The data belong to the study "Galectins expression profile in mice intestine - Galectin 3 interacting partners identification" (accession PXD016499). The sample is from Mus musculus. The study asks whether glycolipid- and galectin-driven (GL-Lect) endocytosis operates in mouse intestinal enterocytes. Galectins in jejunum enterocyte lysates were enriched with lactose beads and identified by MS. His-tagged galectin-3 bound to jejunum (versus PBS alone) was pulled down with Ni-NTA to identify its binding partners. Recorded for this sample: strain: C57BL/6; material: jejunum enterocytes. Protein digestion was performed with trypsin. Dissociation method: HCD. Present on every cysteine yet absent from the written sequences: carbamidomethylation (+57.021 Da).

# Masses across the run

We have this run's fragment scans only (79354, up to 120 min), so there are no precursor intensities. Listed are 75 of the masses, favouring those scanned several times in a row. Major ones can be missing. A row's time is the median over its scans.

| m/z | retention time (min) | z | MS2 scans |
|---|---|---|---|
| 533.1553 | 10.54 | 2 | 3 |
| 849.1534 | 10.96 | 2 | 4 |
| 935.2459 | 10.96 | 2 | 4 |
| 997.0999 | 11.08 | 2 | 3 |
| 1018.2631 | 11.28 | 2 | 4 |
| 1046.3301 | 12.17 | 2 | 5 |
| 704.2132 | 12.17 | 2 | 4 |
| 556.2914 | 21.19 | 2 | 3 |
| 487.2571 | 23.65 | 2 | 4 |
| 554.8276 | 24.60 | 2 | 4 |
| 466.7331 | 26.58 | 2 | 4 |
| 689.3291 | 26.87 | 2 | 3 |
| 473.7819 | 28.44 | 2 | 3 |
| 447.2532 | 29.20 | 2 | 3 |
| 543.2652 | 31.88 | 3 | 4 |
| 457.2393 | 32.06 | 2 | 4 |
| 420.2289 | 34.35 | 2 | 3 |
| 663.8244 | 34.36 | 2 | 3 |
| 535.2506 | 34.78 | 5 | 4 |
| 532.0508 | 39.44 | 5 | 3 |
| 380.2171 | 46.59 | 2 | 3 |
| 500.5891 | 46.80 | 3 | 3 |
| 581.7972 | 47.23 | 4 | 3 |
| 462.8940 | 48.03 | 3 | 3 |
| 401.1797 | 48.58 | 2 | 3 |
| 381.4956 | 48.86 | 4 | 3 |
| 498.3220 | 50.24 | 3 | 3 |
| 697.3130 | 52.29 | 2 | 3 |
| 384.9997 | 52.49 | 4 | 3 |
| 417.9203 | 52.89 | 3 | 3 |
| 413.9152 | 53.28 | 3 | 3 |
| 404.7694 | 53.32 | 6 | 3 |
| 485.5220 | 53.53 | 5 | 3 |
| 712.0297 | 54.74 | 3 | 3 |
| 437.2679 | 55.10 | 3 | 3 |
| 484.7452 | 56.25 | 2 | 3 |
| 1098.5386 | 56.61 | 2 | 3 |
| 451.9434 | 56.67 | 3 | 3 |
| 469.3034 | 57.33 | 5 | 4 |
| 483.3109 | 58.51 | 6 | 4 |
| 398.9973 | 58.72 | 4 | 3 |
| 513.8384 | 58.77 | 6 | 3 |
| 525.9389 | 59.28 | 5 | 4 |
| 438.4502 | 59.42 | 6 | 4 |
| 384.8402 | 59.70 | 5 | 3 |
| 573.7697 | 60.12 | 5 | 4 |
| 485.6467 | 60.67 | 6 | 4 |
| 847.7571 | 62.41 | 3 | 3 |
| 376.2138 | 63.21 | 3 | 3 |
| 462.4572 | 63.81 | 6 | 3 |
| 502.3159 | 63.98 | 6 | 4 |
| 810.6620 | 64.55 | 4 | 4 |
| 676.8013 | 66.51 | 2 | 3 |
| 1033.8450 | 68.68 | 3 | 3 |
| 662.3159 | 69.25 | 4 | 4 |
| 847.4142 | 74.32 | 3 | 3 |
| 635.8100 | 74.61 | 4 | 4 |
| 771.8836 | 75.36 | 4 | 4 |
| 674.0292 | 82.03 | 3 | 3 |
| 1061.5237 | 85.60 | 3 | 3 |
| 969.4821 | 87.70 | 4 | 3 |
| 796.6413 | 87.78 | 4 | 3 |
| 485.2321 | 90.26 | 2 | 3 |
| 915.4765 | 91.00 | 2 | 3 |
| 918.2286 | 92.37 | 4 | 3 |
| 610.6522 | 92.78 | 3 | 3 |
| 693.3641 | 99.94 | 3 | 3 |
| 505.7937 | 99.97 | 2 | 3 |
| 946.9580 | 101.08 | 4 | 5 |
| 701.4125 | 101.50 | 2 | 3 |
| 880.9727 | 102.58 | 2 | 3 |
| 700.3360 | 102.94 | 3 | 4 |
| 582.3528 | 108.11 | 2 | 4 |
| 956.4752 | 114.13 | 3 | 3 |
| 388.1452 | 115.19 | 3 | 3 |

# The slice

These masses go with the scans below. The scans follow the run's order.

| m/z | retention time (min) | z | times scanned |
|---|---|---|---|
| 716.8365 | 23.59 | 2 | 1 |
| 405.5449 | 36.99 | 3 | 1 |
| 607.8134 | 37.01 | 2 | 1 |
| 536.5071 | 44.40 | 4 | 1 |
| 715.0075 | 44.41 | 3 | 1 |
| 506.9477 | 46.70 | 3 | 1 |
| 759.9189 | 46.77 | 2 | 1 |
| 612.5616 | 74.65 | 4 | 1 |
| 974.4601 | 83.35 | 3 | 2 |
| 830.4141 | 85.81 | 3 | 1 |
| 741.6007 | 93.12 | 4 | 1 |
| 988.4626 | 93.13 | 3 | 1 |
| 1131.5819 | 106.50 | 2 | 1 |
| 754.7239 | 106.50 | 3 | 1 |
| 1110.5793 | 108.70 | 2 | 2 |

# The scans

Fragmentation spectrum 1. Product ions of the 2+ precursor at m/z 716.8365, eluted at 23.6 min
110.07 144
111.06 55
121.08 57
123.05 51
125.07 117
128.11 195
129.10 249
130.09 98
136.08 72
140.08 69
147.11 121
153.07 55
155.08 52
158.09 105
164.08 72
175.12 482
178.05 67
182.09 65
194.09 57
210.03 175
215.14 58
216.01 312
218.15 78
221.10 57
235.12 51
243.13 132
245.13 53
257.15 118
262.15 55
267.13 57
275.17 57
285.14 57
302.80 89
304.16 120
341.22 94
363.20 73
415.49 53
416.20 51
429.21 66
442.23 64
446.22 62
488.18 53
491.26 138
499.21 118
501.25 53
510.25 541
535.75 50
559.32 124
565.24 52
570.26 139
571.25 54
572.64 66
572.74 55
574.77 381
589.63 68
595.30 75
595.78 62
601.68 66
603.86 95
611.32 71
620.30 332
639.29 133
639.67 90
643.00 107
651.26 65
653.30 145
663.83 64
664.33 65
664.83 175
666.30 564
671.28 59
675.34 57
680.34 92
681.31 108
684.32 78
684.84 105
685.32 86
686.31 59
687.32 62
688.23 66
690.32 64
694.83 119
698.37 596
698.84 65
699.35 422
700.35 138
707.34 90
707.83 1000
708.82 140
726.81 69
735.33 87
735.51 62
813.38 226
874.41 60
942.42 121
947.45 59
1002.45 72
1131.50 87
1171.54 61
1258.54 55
Assigned peaks: 128.11 -> a(1); 158.09 -> y(1)-NH3; 175.12 -> y(1); 245.13 -> y(2)-NH3; 257.15 -> a(2); 262.15 -> y(2); 267.13 -> b(2)-H2O; 285.14 -> b(2); 363.20 -> y(3); 446.22 -> y(7)++; 491.26 -> y(4); 510.25 -> y(8)++; 574.77 -> y(9)++; 620.30 -> y(5); 639.29 -> y(10)++; 680.34 -> b(5)-H2O; 681.31 -> b(5)-NH3; 707.83 -> parent-H2O++; 735.33 -> y(6); 813.38 -> b(6); 874.41 -> y(7)-NH3; 942.42 -> b(7); 1002.45 -> y(8)-NH3; 1131.50 -> y(9)-NH3; 1171.54 -> b(9); 1258.54 -> b(10)
Candidate: [Acetyl]-LEEQRDEQTSR
Conf.: 0.85

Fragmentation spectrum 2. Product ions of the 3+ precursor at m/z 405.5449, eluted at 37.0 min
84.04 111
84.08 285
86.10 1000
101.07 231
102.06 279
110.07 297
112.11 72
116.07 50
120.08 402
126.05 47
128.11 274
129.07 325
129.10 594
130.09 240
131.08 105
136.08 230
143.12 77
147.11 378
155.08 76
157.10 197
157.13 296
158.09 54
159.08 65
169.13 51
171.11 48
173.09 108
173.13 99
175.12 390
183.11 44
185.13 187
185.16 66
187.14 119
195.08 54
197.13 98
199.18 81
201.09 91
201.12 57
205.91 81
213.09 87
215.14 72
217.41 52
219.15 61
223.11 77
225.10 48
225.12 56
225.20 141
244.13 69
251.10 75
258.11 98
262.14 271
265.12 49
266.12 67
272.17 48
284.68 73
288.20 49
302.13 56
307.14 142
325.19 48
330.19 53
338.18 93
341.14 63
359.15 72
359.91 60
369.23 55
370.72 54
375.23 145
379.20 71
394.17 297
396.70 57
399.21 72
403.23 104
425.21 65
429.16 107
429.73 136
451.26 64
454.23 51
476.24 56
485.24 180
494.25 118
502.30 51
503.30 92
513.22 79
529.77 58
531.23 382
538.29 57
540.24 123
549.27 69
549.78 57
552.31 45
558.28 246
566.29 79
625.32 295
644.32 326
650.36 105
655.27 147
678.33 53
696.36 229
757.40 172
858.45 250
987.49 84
Assigned peaks: 84.04 -> Imm-E-H2O; 84.08 -> Imm-K-NH3; 86.10 -> Imm-L/I; 102.06 -> Imm-E; 110.07 -> Imm-H; 129.10 -> a(2); 130.09 -> y(1)-NH3; 147.11 -> y(1); 157.10 -> b(2); 258.11 -> int GAE; 266.12 -> y(4)++; 302.13 -> int AET; 307.14 -> y(2); 338.18 -> int LHS; 359.15 -> int GAET; 379.20 -> y(6)++; 394.17 -> y(3); 429.73 -> y(7)++; 451.26 -> int LLHS; 485.24 -> y(8)-H2O++; 494.25 -> y(8)++; 513.22 -> y(4)-H2O; 529.77 -> y(9)++; 531.23 -> y(4); 549.27 -> y(10)-H2O++; 558.28 -> y(10)++; 644.32 -> y(5); 757.40 -> y(6); 858.45 -> y(7); 987.49 -> y(8)
Candidate: VGAETLLHSCK
Conf.: 0.99

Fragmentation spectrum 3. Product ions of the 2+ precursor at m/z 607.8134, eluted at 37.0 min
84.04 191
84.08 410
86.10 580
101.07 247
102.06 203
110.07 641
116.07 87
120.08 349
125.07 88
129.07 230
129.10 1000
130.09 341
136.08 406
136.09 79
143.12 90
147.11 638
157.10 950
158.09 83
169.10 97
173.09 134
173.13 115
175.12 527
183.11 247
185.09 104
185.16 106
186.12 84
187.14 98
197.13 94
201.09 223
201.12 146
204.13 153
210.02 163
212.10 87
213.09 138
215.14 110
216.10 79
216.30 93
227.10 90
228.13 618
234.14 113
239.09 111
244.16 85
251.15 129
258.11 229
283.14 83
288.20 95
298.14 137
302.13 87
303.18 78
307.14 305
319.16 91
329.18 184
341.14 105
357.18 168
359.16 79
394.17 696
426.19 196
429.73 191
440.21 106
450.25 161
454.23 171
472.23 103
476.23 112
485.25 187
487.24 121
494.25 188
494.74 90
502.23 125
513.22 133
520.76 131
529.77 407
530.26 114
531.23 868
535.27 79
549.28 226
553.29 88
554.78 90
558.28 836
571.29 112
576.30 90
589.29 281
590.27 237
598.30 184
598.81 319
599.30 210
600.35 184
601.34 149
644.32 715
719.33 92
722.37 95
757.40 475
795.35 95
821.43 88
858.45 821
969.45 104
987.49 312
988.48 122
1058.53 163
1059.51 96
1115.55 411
Same neutral mass as scan 2, in a different charge state and at about the same time. Shared peaks include that scan's y(5), y(6), y(7), y(7)++, y(8), y(8)++, y(9)++ and y(10)++.
Assigned peaks: 84.04 -> Imm-E-H2O; 84.08 -> Imm-K-NH3; 86.10 -> Imm-L/I; 101.07 -> int GA-CO; 102.06 -> Imm-E; 110.07 -> Imm-H; 129.07 -> int GA; 129.10 -> a(2); 130.09 -> y(1)-NH3; 147.11 -> y(1); 157.10 -> b(2); 173.09 -> int AE-CO; 187.14 -> int TL-CO; 197.13 -> int TL-H2O; 201.09 -> int AE; 215.14 -> int TL; 228.13 -> b(3); 251.15 -> int LH; 258.11 -> int GAE; 302.13 -> int AET; 307.14 -> y(2); 329.18 -> a(4); 357.18 -> b(4); 359.16 -> int GAET; 394.17 -> y(3); 429.73 -> y(7)++; 440.21 -> b(5)-H2O; 485.25 -> y(8)-H2O++; 494.25 -> y(8)++; 513.22 -> y(4)-H2O; 529.77 -> y(9)++; 531.23 -> y(4); 549.28 -> y(10)-H2O++; 553.29 -> b(6)-H2O; 558.28 -> y(10)++; 598.81 -> parent-H2O++; 599.30 -> parent-NH3++; 644.32 -> y(5); 757.40 -> y(6); 858.45 -> y(7); 987.49 -> y(8); 1058.53 -> y(9); 1115.55 -> y(10)
Candidate: VGAETLLHSCK
Conf.: 0.99

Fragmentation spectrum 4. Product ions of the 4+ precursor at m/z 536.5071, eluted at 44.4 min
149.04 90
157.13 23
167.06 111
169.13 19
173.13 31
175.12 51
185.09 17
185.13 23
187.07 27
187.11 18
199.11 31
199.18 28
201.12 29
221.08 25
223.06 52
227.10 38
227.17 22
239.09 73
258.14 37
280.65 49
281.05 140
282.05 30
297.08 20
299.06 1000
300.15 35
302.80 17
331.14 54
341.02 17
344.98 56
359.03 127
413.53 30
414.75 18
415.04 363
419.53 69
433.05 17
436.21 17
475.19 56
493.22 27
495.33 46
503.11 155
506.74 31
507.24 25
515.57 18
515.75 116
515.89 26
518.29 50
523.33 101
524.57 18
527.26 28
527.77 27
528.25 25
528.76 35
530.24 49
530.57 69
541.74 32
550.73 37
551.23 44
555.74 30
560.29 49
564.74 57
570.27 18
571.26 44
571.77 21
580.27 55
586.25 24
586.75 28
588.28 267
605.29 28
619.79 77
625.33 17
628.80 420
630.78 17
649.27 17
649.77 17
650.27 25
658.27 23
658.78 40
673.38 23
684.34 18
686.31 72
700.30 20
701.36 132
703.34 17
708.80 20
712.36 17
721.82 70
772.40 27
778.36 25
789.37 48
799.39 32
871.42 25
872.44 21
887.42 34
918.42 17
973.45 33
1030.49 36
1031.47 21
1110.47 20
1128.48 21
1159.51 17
Assigned peaks: 258.14 -> b(2); 300.15 -> int LAD; 331.14 -> int CGI; 419.53 -> y(10)+++; 475.19 -> b(4); 506.74 -> y(8)-H2O++; 507.24 -> y(8)-NH3++; 515.75 -> y(8)++; 560.29 -> a(5); 570.27 -> b(5)-H2O; 571.26 -> b(5)-NH3; 580.27 -> y(9)++; 588.28 -> b(5); 619.79 -> y(10)-H2O++; 628.80 -> y(10)++; 684.34 -> b(6)-NH3; 686.31 -> y(11)++; 701.36 -> b(6); 721.82 -> y(12)++; 772.40 -> b(7); 778.36 -> y(13)++; 887.42 -> b(8); 1030.49 -> y(8); 1159.51 -> y(9)
Candidate: KECGILADPEGPFRECHK
Conf.: 0.90

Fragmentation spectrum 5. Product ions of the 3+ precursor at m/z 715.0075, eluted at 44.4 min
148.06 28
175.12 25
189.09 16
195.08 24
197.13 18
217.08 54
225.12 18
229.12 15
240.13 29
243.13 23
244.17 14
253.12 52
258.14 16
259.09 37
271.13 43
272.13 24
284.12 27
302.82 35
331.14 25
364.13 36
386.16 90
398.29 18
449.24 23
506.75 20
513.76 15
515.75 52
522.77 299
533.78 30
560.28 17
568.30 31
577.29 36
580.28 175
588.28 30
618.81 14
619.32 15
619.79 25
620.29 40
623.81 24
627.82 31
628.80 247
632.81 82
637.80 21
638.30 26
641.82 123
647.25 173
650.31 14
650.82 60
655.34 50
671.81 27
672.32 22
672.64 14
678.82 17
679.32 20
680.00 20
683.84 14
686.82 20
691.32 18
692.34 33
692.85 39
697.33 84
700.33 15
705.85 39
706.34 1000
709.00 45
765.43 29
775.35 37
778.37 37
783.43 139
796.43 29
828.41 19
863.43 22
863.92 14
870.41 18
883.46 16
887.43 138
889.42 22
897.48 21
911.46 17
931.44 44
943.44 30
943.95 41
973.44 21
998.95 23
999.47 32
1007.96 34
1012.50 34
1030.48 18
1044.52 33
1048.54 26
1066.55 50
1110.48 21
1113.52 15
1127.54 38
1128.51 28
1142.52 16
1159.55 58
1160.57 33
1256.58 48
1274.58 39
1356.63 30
The same neutral mass as scan 4, at another charge and at about the same time. The peaks in common include that scan's b(2), b(5), b(8), y(8), y(8)++, y(10)++ and y(13)++.
Assigned peaks: 240.13 -> b(2)-H2O; 258.14 -> b(2); 506.75 -> y(8)-H2O++; 515.75 -> y(8)++; 560.28 -> a(5); 588.28 -> b(5); 619.79 -> y(10)-H2O++; 620.29 -> y(10)-NH3++; 628.80 -> y(10)++; 709.00 -> parent-H2O+++; 778.37 -> y(13)++; 863.43 -> y(15)++; 870.41 -> b(8)-NH3; 887.43 -> b(8); 943.44 -> y(16)++; 998.95 -> b(17)++; 1007.96 -> y(17)++; 1030.48 -> y(8); 1113.52 -> b(10); 1256.58 -> y(10)
Candidate: KECGILADPEGPFRECHK
Conf.: 0.90

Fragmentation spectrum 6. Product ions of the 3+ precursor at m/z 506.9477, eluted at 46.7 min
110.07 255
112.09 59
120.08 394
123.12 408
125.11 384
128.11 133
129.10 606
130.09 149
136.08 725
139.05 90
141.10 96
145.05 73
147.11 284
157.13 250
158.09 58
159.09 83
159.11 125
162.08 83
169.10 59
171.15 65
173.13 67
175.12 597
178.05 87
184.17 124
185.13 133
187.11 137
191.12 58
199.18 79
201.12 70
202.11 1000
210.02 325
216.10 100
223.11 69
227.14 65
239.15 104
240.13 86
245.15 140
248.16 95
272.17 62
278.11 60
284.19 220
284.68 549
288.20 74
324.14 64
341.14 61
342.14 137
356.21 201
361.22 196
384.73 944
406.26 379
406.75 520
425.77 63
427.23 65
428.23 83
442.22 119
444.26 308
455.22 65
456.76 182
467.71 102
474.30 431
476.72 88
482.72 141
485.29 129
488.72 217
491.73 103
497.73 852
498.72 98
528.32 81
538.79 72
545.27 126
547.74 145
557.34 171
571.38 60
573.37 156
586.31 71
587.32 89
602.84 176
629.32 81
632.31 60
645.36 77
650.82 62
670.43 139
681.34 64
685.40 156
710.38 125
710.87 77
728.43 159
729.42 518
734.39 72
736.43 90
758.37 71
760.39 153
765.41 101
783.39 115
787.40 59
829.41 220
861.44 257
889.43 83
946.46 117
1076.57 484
Assigned peaks: 112.09 -> Imm-R-NH3; 136.08 -> Imm-Y; 158.09 -> y(1)-NH3; 159.11 -> a(2); 169.10 -> b(2)-H2O; 175.12 -> y(1); 187.11 -> b(2); 361.22 -> y(3); 474.30 -> y(4); 538.79 -> y(10)++; 573.37 -> y(5); 602.84 -> y(11)++; 710.38 -> y(13)++; 736.43 -> y(6); 783.39 -> b(8); 946.46 -> b(9); 1076.57 -> y(10)
Candidate: VSQKPGADYVLSVR
Conf.: 0.99

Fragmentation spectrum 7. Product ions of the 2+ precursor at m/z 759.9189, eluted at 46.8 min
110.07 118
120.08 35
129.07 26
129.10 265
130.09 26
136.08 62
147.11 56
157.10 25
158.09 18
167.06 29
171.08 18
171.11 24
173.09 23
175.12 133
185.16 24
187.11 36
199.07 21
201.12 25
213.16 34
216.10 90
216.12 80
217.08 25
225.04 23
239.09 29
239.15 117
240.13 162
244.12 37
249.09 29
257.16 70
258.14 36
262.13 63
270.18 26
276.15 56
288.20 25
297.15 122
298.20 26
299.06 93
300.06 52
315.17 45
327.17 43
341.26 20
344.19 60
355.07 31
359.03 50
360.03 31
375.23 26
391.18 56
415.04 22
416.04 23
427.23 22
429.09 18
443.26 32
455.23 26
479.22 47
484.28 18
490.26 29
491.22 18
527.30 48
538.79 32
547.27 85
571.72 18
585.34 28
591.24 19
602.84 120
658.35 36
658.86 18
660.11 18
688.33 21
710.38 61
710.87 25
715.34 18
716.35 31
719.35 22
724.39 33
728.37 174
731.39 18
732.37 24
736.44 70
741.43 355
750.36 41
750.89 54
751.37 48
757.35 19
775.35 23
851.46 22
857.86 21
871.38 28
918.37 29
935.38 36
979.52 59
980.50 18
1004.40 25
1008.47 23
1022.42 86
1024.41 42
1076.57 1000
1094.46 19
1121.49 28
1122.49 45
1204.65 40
The same neutral mass as scan 6, in a different charge state and at about the same time. The peaks in common include that scan's b(2), y(1), y(6), y(10), y(10)++, y(11)++ and y(13)++.
Assigned peaks: 136.08 -> Imm-Y; 158.09 -> y(1)-NH3; 175.12 -> y(1); 187.11 -> b(2); 257.16 -> y(2)-NH3; 297.15 -> b(3)-H2O; 315.17 -> b(3); 344.19 -> y(3)-NH3; 443.26 -> b(4); 490.26 -> y(9)++; 538.79 -> y(10)++; 602.84 -> y(11)++; 658.35 -> y(12)-NH3++; 710.38 -> y(13)++; 736.44 -> y(6); 851.46 -> y(7); 979.52 -> y(9); 1076.57 -> y(10); 1204.65 -> y(11)
Candidate: VSQKPGADYVLSVR
Conf.: 0.99

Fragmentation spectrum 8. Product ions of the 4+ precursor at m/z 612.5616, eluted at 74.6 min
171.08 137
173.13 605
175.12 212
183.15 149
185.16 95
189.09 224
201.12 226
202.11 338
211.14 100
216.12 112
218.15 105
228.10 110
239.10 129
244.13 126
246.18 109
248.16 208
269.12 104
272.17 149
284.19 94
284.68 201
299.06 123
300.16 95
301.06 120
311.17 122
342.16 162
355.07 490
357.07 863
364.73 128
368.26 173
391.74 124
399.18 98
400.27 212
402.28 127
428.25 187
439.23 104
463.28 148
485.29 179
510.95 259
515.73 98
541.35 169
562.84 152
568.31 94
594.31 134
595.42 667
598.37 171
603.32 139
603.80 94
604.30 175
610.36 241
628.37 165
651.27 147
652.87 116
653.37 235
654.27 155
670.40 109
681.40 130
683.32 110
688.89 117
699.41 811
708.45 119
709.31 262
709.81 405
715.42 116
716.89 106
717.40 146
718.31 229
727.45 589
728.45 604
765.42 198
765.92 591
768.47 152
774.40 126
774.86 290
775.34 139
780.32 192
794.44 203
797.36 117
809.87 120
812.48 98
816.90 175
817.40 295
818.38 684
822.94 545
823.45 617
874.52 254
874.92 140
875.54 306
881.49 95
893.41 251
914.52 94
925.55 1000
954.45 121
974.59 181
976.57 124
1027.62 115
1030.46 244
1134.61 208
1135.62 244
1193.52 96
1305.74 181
Assigned peaks: 244.13 -> b(2); 248.16 -> y(2); 300.16 -> int DAL; 428.25 -> b(4); 515.73 -> y(8)++; 610.36 -> b(6)-H2O; 628.37 -> b(6); 651.27 -> y(5); 681.40 -> b(7)-H2O; 699.41 -> b(7); 709.31 -> y(11)-H2O++; 709.81 -> y(11)-NH3++; 718.31 -> y(11)++; 774.86 -> y(12)++; 780.32 -> y(6); 809.87 -> y(13)-NH3++; 812.48 -> b(8); 818.38 -> y(13)++; 874.92 -> y(14)++; 881.49 -> b(9)-H2O; 893.41 -> y(7); 1030.46 -> y(8); 1193.52 -> y(9)
Candidate: KDALLSALSIQNYHLECNETK
Conf.: 0.99

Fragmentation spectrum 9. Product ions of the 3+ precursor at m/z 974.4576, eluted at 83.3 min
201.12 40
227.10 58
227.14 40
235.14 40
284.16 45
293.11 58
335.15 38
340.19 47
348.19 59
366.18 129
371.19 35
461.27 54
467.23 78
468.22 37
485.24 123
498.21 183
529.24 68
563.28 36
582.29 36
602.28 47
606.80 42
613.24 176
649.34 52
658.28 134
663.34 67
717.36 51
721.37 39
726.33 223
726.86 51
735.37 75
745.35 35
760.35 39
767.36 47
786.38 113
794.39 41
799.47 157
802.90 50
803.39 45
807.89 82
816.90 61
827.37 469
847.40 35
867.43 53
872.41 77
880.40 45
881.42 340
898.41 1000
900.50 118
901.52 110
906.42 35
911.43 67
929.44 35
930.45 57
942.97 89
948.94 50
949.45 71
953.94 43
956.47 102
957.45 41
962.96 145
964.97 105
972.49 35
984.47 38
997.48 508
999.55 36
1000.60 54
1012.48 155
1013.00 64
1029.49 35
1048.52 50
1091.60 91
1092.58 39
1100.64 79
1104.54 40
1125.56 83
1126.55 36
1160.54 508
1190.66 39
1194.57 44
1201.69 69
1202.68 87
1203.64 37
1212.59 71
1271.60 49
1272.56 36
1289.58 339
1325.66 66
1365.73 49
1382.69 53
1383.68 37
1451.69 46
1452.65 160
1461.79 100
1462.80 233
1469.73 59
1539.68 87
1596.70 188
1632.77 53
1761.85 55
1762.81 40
Assigned peaks: 201.12 -> a(2); 227.10 -> int PE; 293.11 -> int YE; 335.15 -> y(2); 340.19 -> int PEL; 366.18 -> b(3); 498.21 -> y(3); 529.24 -> b(4); 563.28 -> b(9)++; 606.80 -> b(10)++; 613.24 -> y(4); 658.28 -> b(5); 663.34 -> b(11)++; 726.33 -> y(5); 726.86 -> b(13)-NH3++; 735.37 -> b(13)++; 786.38 -> b(6); 807.89 -> b(14)-H2O++; 816.90 -> b(14)++; 827.37 -> y(6); 872.41 -> b(15)-H2O++; 880.40 -> y(7)-H2O; 881.42 -> b(15)++; 898.41 -> y(7); 953.94 -> b(16)-H2O++; 962.96 -> b(16)++; 997.48 -> y(8); 1012.48 -> b(8); 1125.56 -> b(9); 1160.54 -> y(9); 1194.57 -> b(10)-H2O; 1212.59 -> b(10); 1272.56 -> y(10)-NH3; 1289.58 -> y(10); 1325.66 -> b(11); 1382.69 -> b(12); 1452.65 -> y(11); 1469.73 -> b(13); 1539.68 -> y(12); 1596.70 -> y(13); 1761.85 -> b(15)
Candidate: LDHYEKPELSLGSYEYVATLDYCR
Conf.: 0.99

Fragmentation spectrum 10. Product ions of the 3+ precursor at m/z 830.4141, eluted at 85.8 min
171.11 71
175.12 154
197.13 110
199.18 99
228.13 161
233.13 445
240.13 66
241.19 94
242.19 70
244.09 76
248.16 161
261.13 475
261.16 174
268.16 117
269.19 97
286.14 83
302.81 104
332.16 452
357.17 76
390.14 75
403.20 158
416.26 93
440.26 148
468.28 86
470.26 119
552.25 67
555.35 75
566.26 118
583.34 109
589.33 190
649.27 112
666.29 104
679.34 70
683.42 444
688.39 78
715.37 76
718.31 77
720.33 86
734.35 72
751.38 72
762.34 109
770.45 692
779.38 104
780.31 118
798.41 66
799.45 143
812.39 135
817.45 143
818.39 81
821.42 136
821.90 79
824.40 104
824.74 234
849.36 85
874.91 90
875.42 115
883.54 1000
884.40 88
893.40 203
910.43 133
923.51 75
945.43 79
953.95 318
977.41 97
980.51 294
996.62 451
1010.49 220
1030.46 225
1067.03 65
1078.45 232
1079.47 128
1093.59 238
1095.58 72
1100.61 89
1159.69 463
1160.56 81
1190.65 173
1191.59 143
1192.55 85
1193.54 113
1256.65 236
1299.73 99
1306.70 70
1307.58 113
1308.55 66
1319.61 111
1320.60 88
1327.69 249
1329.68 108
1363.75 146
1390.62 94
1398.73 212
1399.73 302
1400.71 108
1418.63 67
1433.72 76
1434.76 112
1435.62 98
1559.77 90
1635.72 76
Compared with scan 8, the neutral mass is about 42.00 Da heavier. Recurring here: that scan's y(2), y(6), y(7), y(8), y(9), y(11)++ and y(14)++. Shifted by that mass: scan 8's b(2) to 286.14, b(4) to 470.26.
Assigned peaks: 171.11 -> b(1); 248.16 -> y(2); 286.14 -> b(2); 357.17 -> b(3); 470.26 -> b(4); 555.35 -> a(5); 583.34 -> b(5); 718.31 -> y(11)++; 780.31 -> y(6); 824.40 -> parent-H2O+++; 824.74 -> parent-NH3+++; 874.91 -> y(14)++; 875.42 -> y(14)++ iso1; 893.40 -> y(7); 910.43 -> y(15)++; 923.51 -> b(9)-H2O; 945.43 -> y(16)-NH3++; 953.95 -> y(16)++; 1010.49 -> y(17)++; 1030.46 -> y(8); 1067.03 -> y(18)++; 1193.54 -> y(9); 1307.58 -> y(10); 1435.62 -> y(11); 1635.72 -> y(13)
Candidate: [Acetyl]-KDALLSALSIQNYHLECNETK
Conf.: 0.80
Other candidates: K[Acetyl]DALLSALSIQNYHLECNETK - 0.10
Same sequence; the site is what is uncertain.

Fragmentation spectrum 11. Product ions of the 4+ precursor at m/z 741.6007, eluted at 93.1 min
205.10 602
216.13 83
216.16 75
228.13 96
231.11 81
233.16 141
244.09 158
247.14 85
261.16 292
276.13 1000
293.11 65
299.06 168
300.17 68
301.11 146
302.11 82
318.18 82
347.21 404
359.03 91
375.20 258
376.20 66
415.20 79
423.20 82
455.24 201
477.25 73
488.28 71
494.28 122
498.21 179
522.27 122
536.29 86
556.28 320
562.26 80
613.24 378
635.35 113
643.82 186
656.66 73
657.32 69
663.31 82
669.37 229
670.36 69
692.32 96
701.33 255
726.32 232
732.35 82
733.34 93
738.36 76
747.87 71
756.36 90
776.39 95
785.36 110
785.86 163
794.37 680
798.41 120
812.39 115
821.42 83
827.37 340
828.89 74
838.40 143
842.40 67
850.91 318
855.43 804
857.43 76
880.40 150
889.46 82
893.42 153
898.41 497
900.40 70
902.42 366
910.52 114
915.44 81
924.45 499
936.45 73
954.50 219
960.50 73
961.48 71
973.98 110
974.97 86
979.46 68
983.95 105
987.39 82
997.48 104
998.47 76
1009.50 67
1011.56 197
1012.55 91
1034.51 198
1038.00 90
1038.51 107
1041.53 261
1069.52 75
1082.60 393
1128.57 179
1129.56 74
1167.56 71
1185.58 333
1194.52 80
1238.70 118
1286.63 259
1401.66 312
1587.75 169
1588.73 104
Assigned peaks: no ion series assigned
Candidate: no confident match

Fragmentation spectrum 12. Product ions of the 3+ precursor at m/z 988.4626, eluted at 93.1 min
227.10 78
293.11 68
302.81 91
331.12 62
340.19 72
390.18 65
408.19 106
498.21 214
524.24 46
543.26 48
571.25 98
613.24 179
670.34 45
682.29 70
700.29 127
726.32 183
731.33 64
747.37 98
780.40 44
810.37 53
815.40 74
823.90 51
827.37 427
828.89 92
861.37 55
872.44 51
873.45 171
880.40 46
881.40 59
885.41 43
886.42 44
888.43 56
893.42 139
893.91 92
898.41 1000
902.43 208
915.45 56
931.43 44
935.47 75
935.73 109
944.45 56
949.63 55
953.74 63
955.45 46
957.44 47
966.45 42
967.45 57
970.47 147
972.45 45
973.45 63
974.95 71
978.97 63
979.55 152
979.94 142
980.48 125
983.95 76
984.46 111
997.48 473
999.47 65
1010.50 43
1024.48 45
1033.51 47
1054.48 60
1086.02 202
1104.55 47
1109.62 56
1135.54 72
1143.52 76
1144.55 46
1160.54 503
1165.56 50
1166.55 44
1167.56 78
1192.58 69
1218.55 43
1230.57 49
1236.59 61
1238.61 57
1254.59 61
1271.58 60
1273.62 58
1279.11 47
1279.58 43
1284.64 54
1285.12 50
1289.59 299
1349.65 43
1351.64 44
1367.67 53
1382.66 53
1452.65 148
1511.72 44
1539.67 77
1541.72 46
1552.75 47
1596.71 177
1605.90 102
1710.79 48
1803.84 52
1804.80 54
Against scan 9, the neutral mass is about 42.01 Da heavier. Shared peaks include scan 9's y(6), y(7), y(8), y(9), y(10), y(11), y(12) and y(13). Shifted by that mass: that scan's b(3) to 408.19, b(4) to 571.25, b(5) to 700.29, b(8) to 1054.48, b(9) to 1167.56.
Assigned peaks: 227.10 -> int PE; 293.11 -> int YE; 340.19 -> int PEL; 390.18 -> b(3)-H2O; 408.19 -> b(3); 498.21 -> y(3); 543.26 -> a(4); 571.25 -> b(4); 613.24 -> y(4); 682.29 -> b(5)-H2O; 700.29 -> b(5); 726.32 -> y(5); 747.37 -> b(13)-H2O++; 810.37 -> b(6)-H2O; 827.37 -> y(6); 828.89 -> b(14)-H2O++; 880.40 -> y(7)-H2O; 893.42 -> b(15)-H2O++; 893.91 -> b(15)-NH3++; 898.41 -> y(7); 902.43 -> b(15)++; 955.45 -> y(16)++; 974.95 -> b(16)-H2O++; 983.95 -> b(16)++; 984.46 -> b(16)++ iso1; 997.48 -> y(8); 1024.48 -> b(17)-H2O++; 1054.48 -> b(8); 1143.52 -> y(9)-NH3; 1160.54 -> y(9); 1167.56 -> b(9); 1236.59 -> b(10)-H2O; 1254.59 -> b(10); 1271.58 -> y(10)-H2O; 1289.59 -> y(10); 1349.65 -> b(11)-H2O; 1367.67 -> b(11); 1452.65 -> y(11); 1511.72 -> b(13); 1539.67 -> y(12); 1596.71 -> y(13); 1803.84 -> b(15)
Candidate: [Acetyl]-LDHYEKPELSLGSYEYVATLDYCR
Conf.: 0.75

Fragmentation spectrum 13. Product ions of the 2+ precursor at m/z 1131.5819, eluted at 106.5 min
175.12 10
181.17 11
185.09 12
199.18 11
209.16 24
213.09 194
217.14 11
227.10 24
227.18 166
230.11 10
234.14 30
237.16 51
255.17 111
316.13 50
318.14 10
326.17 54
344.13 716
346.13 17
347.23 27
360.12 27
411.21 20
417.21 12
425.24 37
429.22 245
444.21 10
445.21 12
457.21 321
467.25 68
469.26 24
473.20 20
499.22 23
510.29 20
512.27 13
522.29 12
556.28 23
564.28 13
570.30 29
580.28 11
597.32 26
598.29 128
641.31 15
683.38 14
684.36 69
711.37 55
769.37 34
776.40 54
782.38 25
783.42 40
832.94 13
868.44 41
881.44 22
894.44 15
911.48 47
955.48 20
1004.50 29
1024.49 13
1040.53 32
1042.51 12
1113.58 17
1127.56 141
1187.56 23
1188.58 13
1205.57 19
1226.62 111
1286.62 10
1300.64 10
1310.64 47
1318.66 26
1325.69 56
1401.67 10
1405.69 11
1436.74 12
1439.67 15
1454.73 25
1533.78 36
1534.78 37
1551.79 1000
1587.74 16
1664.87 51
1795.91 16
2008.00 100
Assigned peaks: 185.09 -> int PD-CO; 213.09 -> int PD; 227.10 -> int PE; 227.18 -> a(2); 234.14 -> y(2); 237.16 -> b(2)-H2O; 255.17 -> b(2); 326.17 -> int PEV; 344.13 -> int PDM; 347.23 -> y(3); 425.24 -> int PEVV; 444.21 -> int VSEQ; 457.21 -> int PDMI; 467.25 -> b(4); 510.29 -> y(4); 512.27 -> int PEVVS; 564.28 -> y(10)++; 570.30 -> a(5); 580.28 -> b(5)-H2O; 597.32 -> y(5); 598.29 -> b(5); 641.31 -> int PEVVSE; 683.38 -> a(6); 684.36 -> y(6); 711.37 -> b(6); 776.40 -> y(14)++; 783.42 -> y(7); 832.94 -> y(15)++; 911.48 -> y(8); 1004.50 -> y(18)++; 1040.53 -> y(9); 1127.56 -> y(10); 1226.62 -> y(11); 1325.69 -> y(12); 1436.74 -> y(13)-H2O; 1454.73 -> y(13); 1533.78 -> y(14)-H2O; 1534.78 -> y(14)-H2O iso1; 1551.79 -> y(14); 1664.87 -> y(15); 1795.91 -> y(16); 2008.00 -> y(18)
Candidate: [Acetyl]-LVPDMIPEVVSEQVSSYLSK
Conf.: 0.85

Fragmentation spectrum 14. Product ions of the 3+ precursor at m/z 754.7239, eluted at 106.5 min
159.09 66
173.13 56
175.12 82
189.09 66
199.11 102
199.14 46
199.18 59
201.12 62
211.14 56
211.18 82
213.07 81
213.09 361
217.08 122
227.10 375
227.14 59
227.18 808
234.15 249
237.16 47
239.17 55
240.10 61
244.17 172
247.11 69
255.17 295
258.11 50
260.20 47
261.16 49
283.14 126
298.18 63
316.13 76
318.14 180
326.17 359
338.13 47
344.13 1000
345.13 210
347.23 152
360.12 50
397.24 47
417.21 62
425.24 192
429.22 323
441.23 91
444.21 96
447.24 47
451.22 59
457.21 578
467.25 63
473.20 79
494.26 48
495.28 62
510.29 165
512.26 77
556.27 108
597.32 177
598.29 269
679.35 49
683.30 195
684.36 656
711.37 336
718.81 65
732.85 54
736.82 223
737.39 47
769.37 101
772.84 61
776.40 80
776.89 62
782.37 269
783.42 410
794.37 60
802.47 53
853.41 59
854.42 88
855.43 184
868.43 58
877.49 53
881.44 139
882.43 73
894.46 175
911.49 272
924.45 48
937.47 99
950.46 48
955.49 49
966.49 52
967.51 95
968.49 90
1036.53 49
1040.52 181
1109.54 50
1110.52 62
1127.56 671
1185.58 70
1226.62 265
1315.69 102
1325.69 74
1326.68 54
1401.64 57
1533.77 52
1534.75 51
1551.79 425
The same neutral mass as scan 13, in a different charge state and at about the same time. Recurring here: scan 13's y(7), y(8), y(9), y(10), y(11), y(12), y(14) and y(14)++.
Assigned peaks: 173.13 -> int LS-CO; 189.09 -> int SE-CO; 199.11 -> int PE-CO; 199.14 -> int VV; 201.12 -> int LS; 211.14 -> int IP; 213.09 -> int PD; 217.08 -> int SE; 227.10 -> int PE; 227.18 -> a(2); 234.15 -> y(2); 237.16 -> b(2)-H2O; 240.10 -> int EQ-H2O; 255.17 -> b(2); 258.11 -> int EQ; 326.17 -> int PEV; 338.13 -> int SSY; 344.13 -> int PDM; 347.23 -> y(3); 425.24 -> int PEVV; 444.21 -> int VSEQ; 447.24 -> y(8)-H2O++; 451.22 -> int SSYL; 457.21 -> int PDMI; 467.25 -> b(4); 510.29 -> y(4); 597.32 -> y(5); 598.29 -> b(5); 684.36 -> y(6); 711.37 -> b(6); 776.40 -> y(14)++; 783.42 -> y(7); 894.46 -> y(8)-NH3; 911.49 -> y(8); 937.47 -> b(8); 1040.52 -> y(9); 1109.54 -> y(10)-H2O; 1110.52 -> y(10)-NH3; 1127.56 -> y(10); 1226.62 -> y(11); 1325.69 -> y(12); 1533.77 -> y(14)-H2O; 1534.75 -> y(14)-NH3; 1551.79 -> y(14)
Candidate: [Acetyl]-LVPDMIPEVVSEQVSSYLSK
Conf.: 0.75

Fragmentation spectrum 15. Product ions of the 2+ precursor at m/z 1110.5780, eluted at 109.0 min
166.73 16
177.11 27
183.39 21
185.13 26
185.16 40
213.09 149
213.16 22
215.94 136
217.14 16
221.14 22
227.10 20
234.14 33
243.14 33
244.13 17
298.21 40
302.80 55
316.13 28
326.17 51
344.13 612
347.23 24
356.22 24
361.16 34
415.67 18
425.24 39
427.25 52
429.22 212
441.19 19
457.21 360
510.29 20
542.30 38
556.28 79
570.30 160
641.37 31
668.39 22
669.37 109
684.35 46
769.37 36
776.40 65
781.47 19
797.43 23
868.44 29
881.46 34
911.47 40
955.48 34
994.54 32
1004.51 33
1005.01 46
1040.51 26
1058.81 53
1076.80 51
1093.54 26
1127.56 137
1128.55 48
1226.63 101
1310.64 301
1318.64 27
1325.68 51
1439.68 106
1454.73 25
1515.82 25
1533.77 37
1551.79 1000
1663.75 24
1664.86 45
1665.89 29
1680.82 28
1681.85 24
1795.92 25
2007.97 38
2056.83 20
Compared with scan 13, the neutral mass is about 42.01 Da lighter. Recurring here: scan 13's y(12), y(13), y(14), y(14)++, y(15), y(16), y(18) and y(18)++. Moved by the same mass: scan 13's b(2) to 213.16, b(4) to 425.24, b(5) to 556.28, b(6) to 669.37.
Assigned peaks: 185.16 -> a(2); 213.16 -> b(2); 234.14 -> y(2); 326.17 -> int PEV; 344.13 -> int PDM; 347.23 -> y(3); 425.24 -> b(4); 457.21 -> int PDMI; 510.29 -> y(4); 556.28 -> b(5); 641.37 -> a(6); 669.37 -> b(6); 684.35 -> y(6); 776.40 -> y(14)++; 911.47 -> y(8); 994.54 -> b(9); 1004.51 -> y(18)++; 1005.01 -> y(18)++ iso1; 1040.51 -> y(9); 1127.56 -> y(10); 1226.63 -> y(11); 1325.68 -> y(12); 1454.73 -> y(13); 1533.77 -> y(14)-H2O; 1551.79 -> y(14); 1664.86 -> y(15); 1795.92 -> y(16); 2007.97 -> y(18)
Candidate: LVPDMIPEVVSEQVSSYLSK
Conf.: 0.99

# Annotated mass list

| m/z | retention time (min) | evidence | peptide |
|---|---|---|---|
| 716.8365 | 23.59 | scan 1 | [Acetyl]-LEEQRDEQTSR |
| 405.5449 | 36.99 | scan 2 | VGAETLLHSCK |
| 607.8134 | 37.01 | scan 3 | VGAETLLHSCK |
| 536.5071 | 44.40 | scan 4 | KECGILADPEGPFRECHK |
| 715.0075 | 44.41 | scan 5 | KECGILADPEGPFRECHK |
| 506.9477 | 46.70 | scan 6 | VSQKPGADYVLSVR |
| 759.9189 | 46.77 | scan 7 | VSQKPGADYVLSVR |
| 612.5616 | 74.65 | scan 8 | KDALLSALSIQNYHLECNETK |
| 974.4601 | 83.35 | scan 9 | LDHYEKPELSLGSYEYVATLDYCR |
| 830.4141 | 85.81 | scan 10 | [Acetyl]-KDALLSALSIQNYHLECNETK (site uncertain) |
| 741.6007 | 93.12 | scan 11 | unknown |
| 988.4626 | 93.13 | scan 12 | [Acetyl]-LDHYEKPELSLGSYEYVATLDYCR (uncertain) |
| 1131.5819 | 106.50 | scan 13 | [Acetyl]-LVPDMIPEVVSEQVSSYLSK |
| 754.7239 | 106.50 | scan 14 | [Acetyl]-LVPDMIPEVVSEQVSSYLSK (uncertain) |
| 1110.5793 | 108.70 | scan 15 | LVPDMIPEVVSEQVSSYLSK |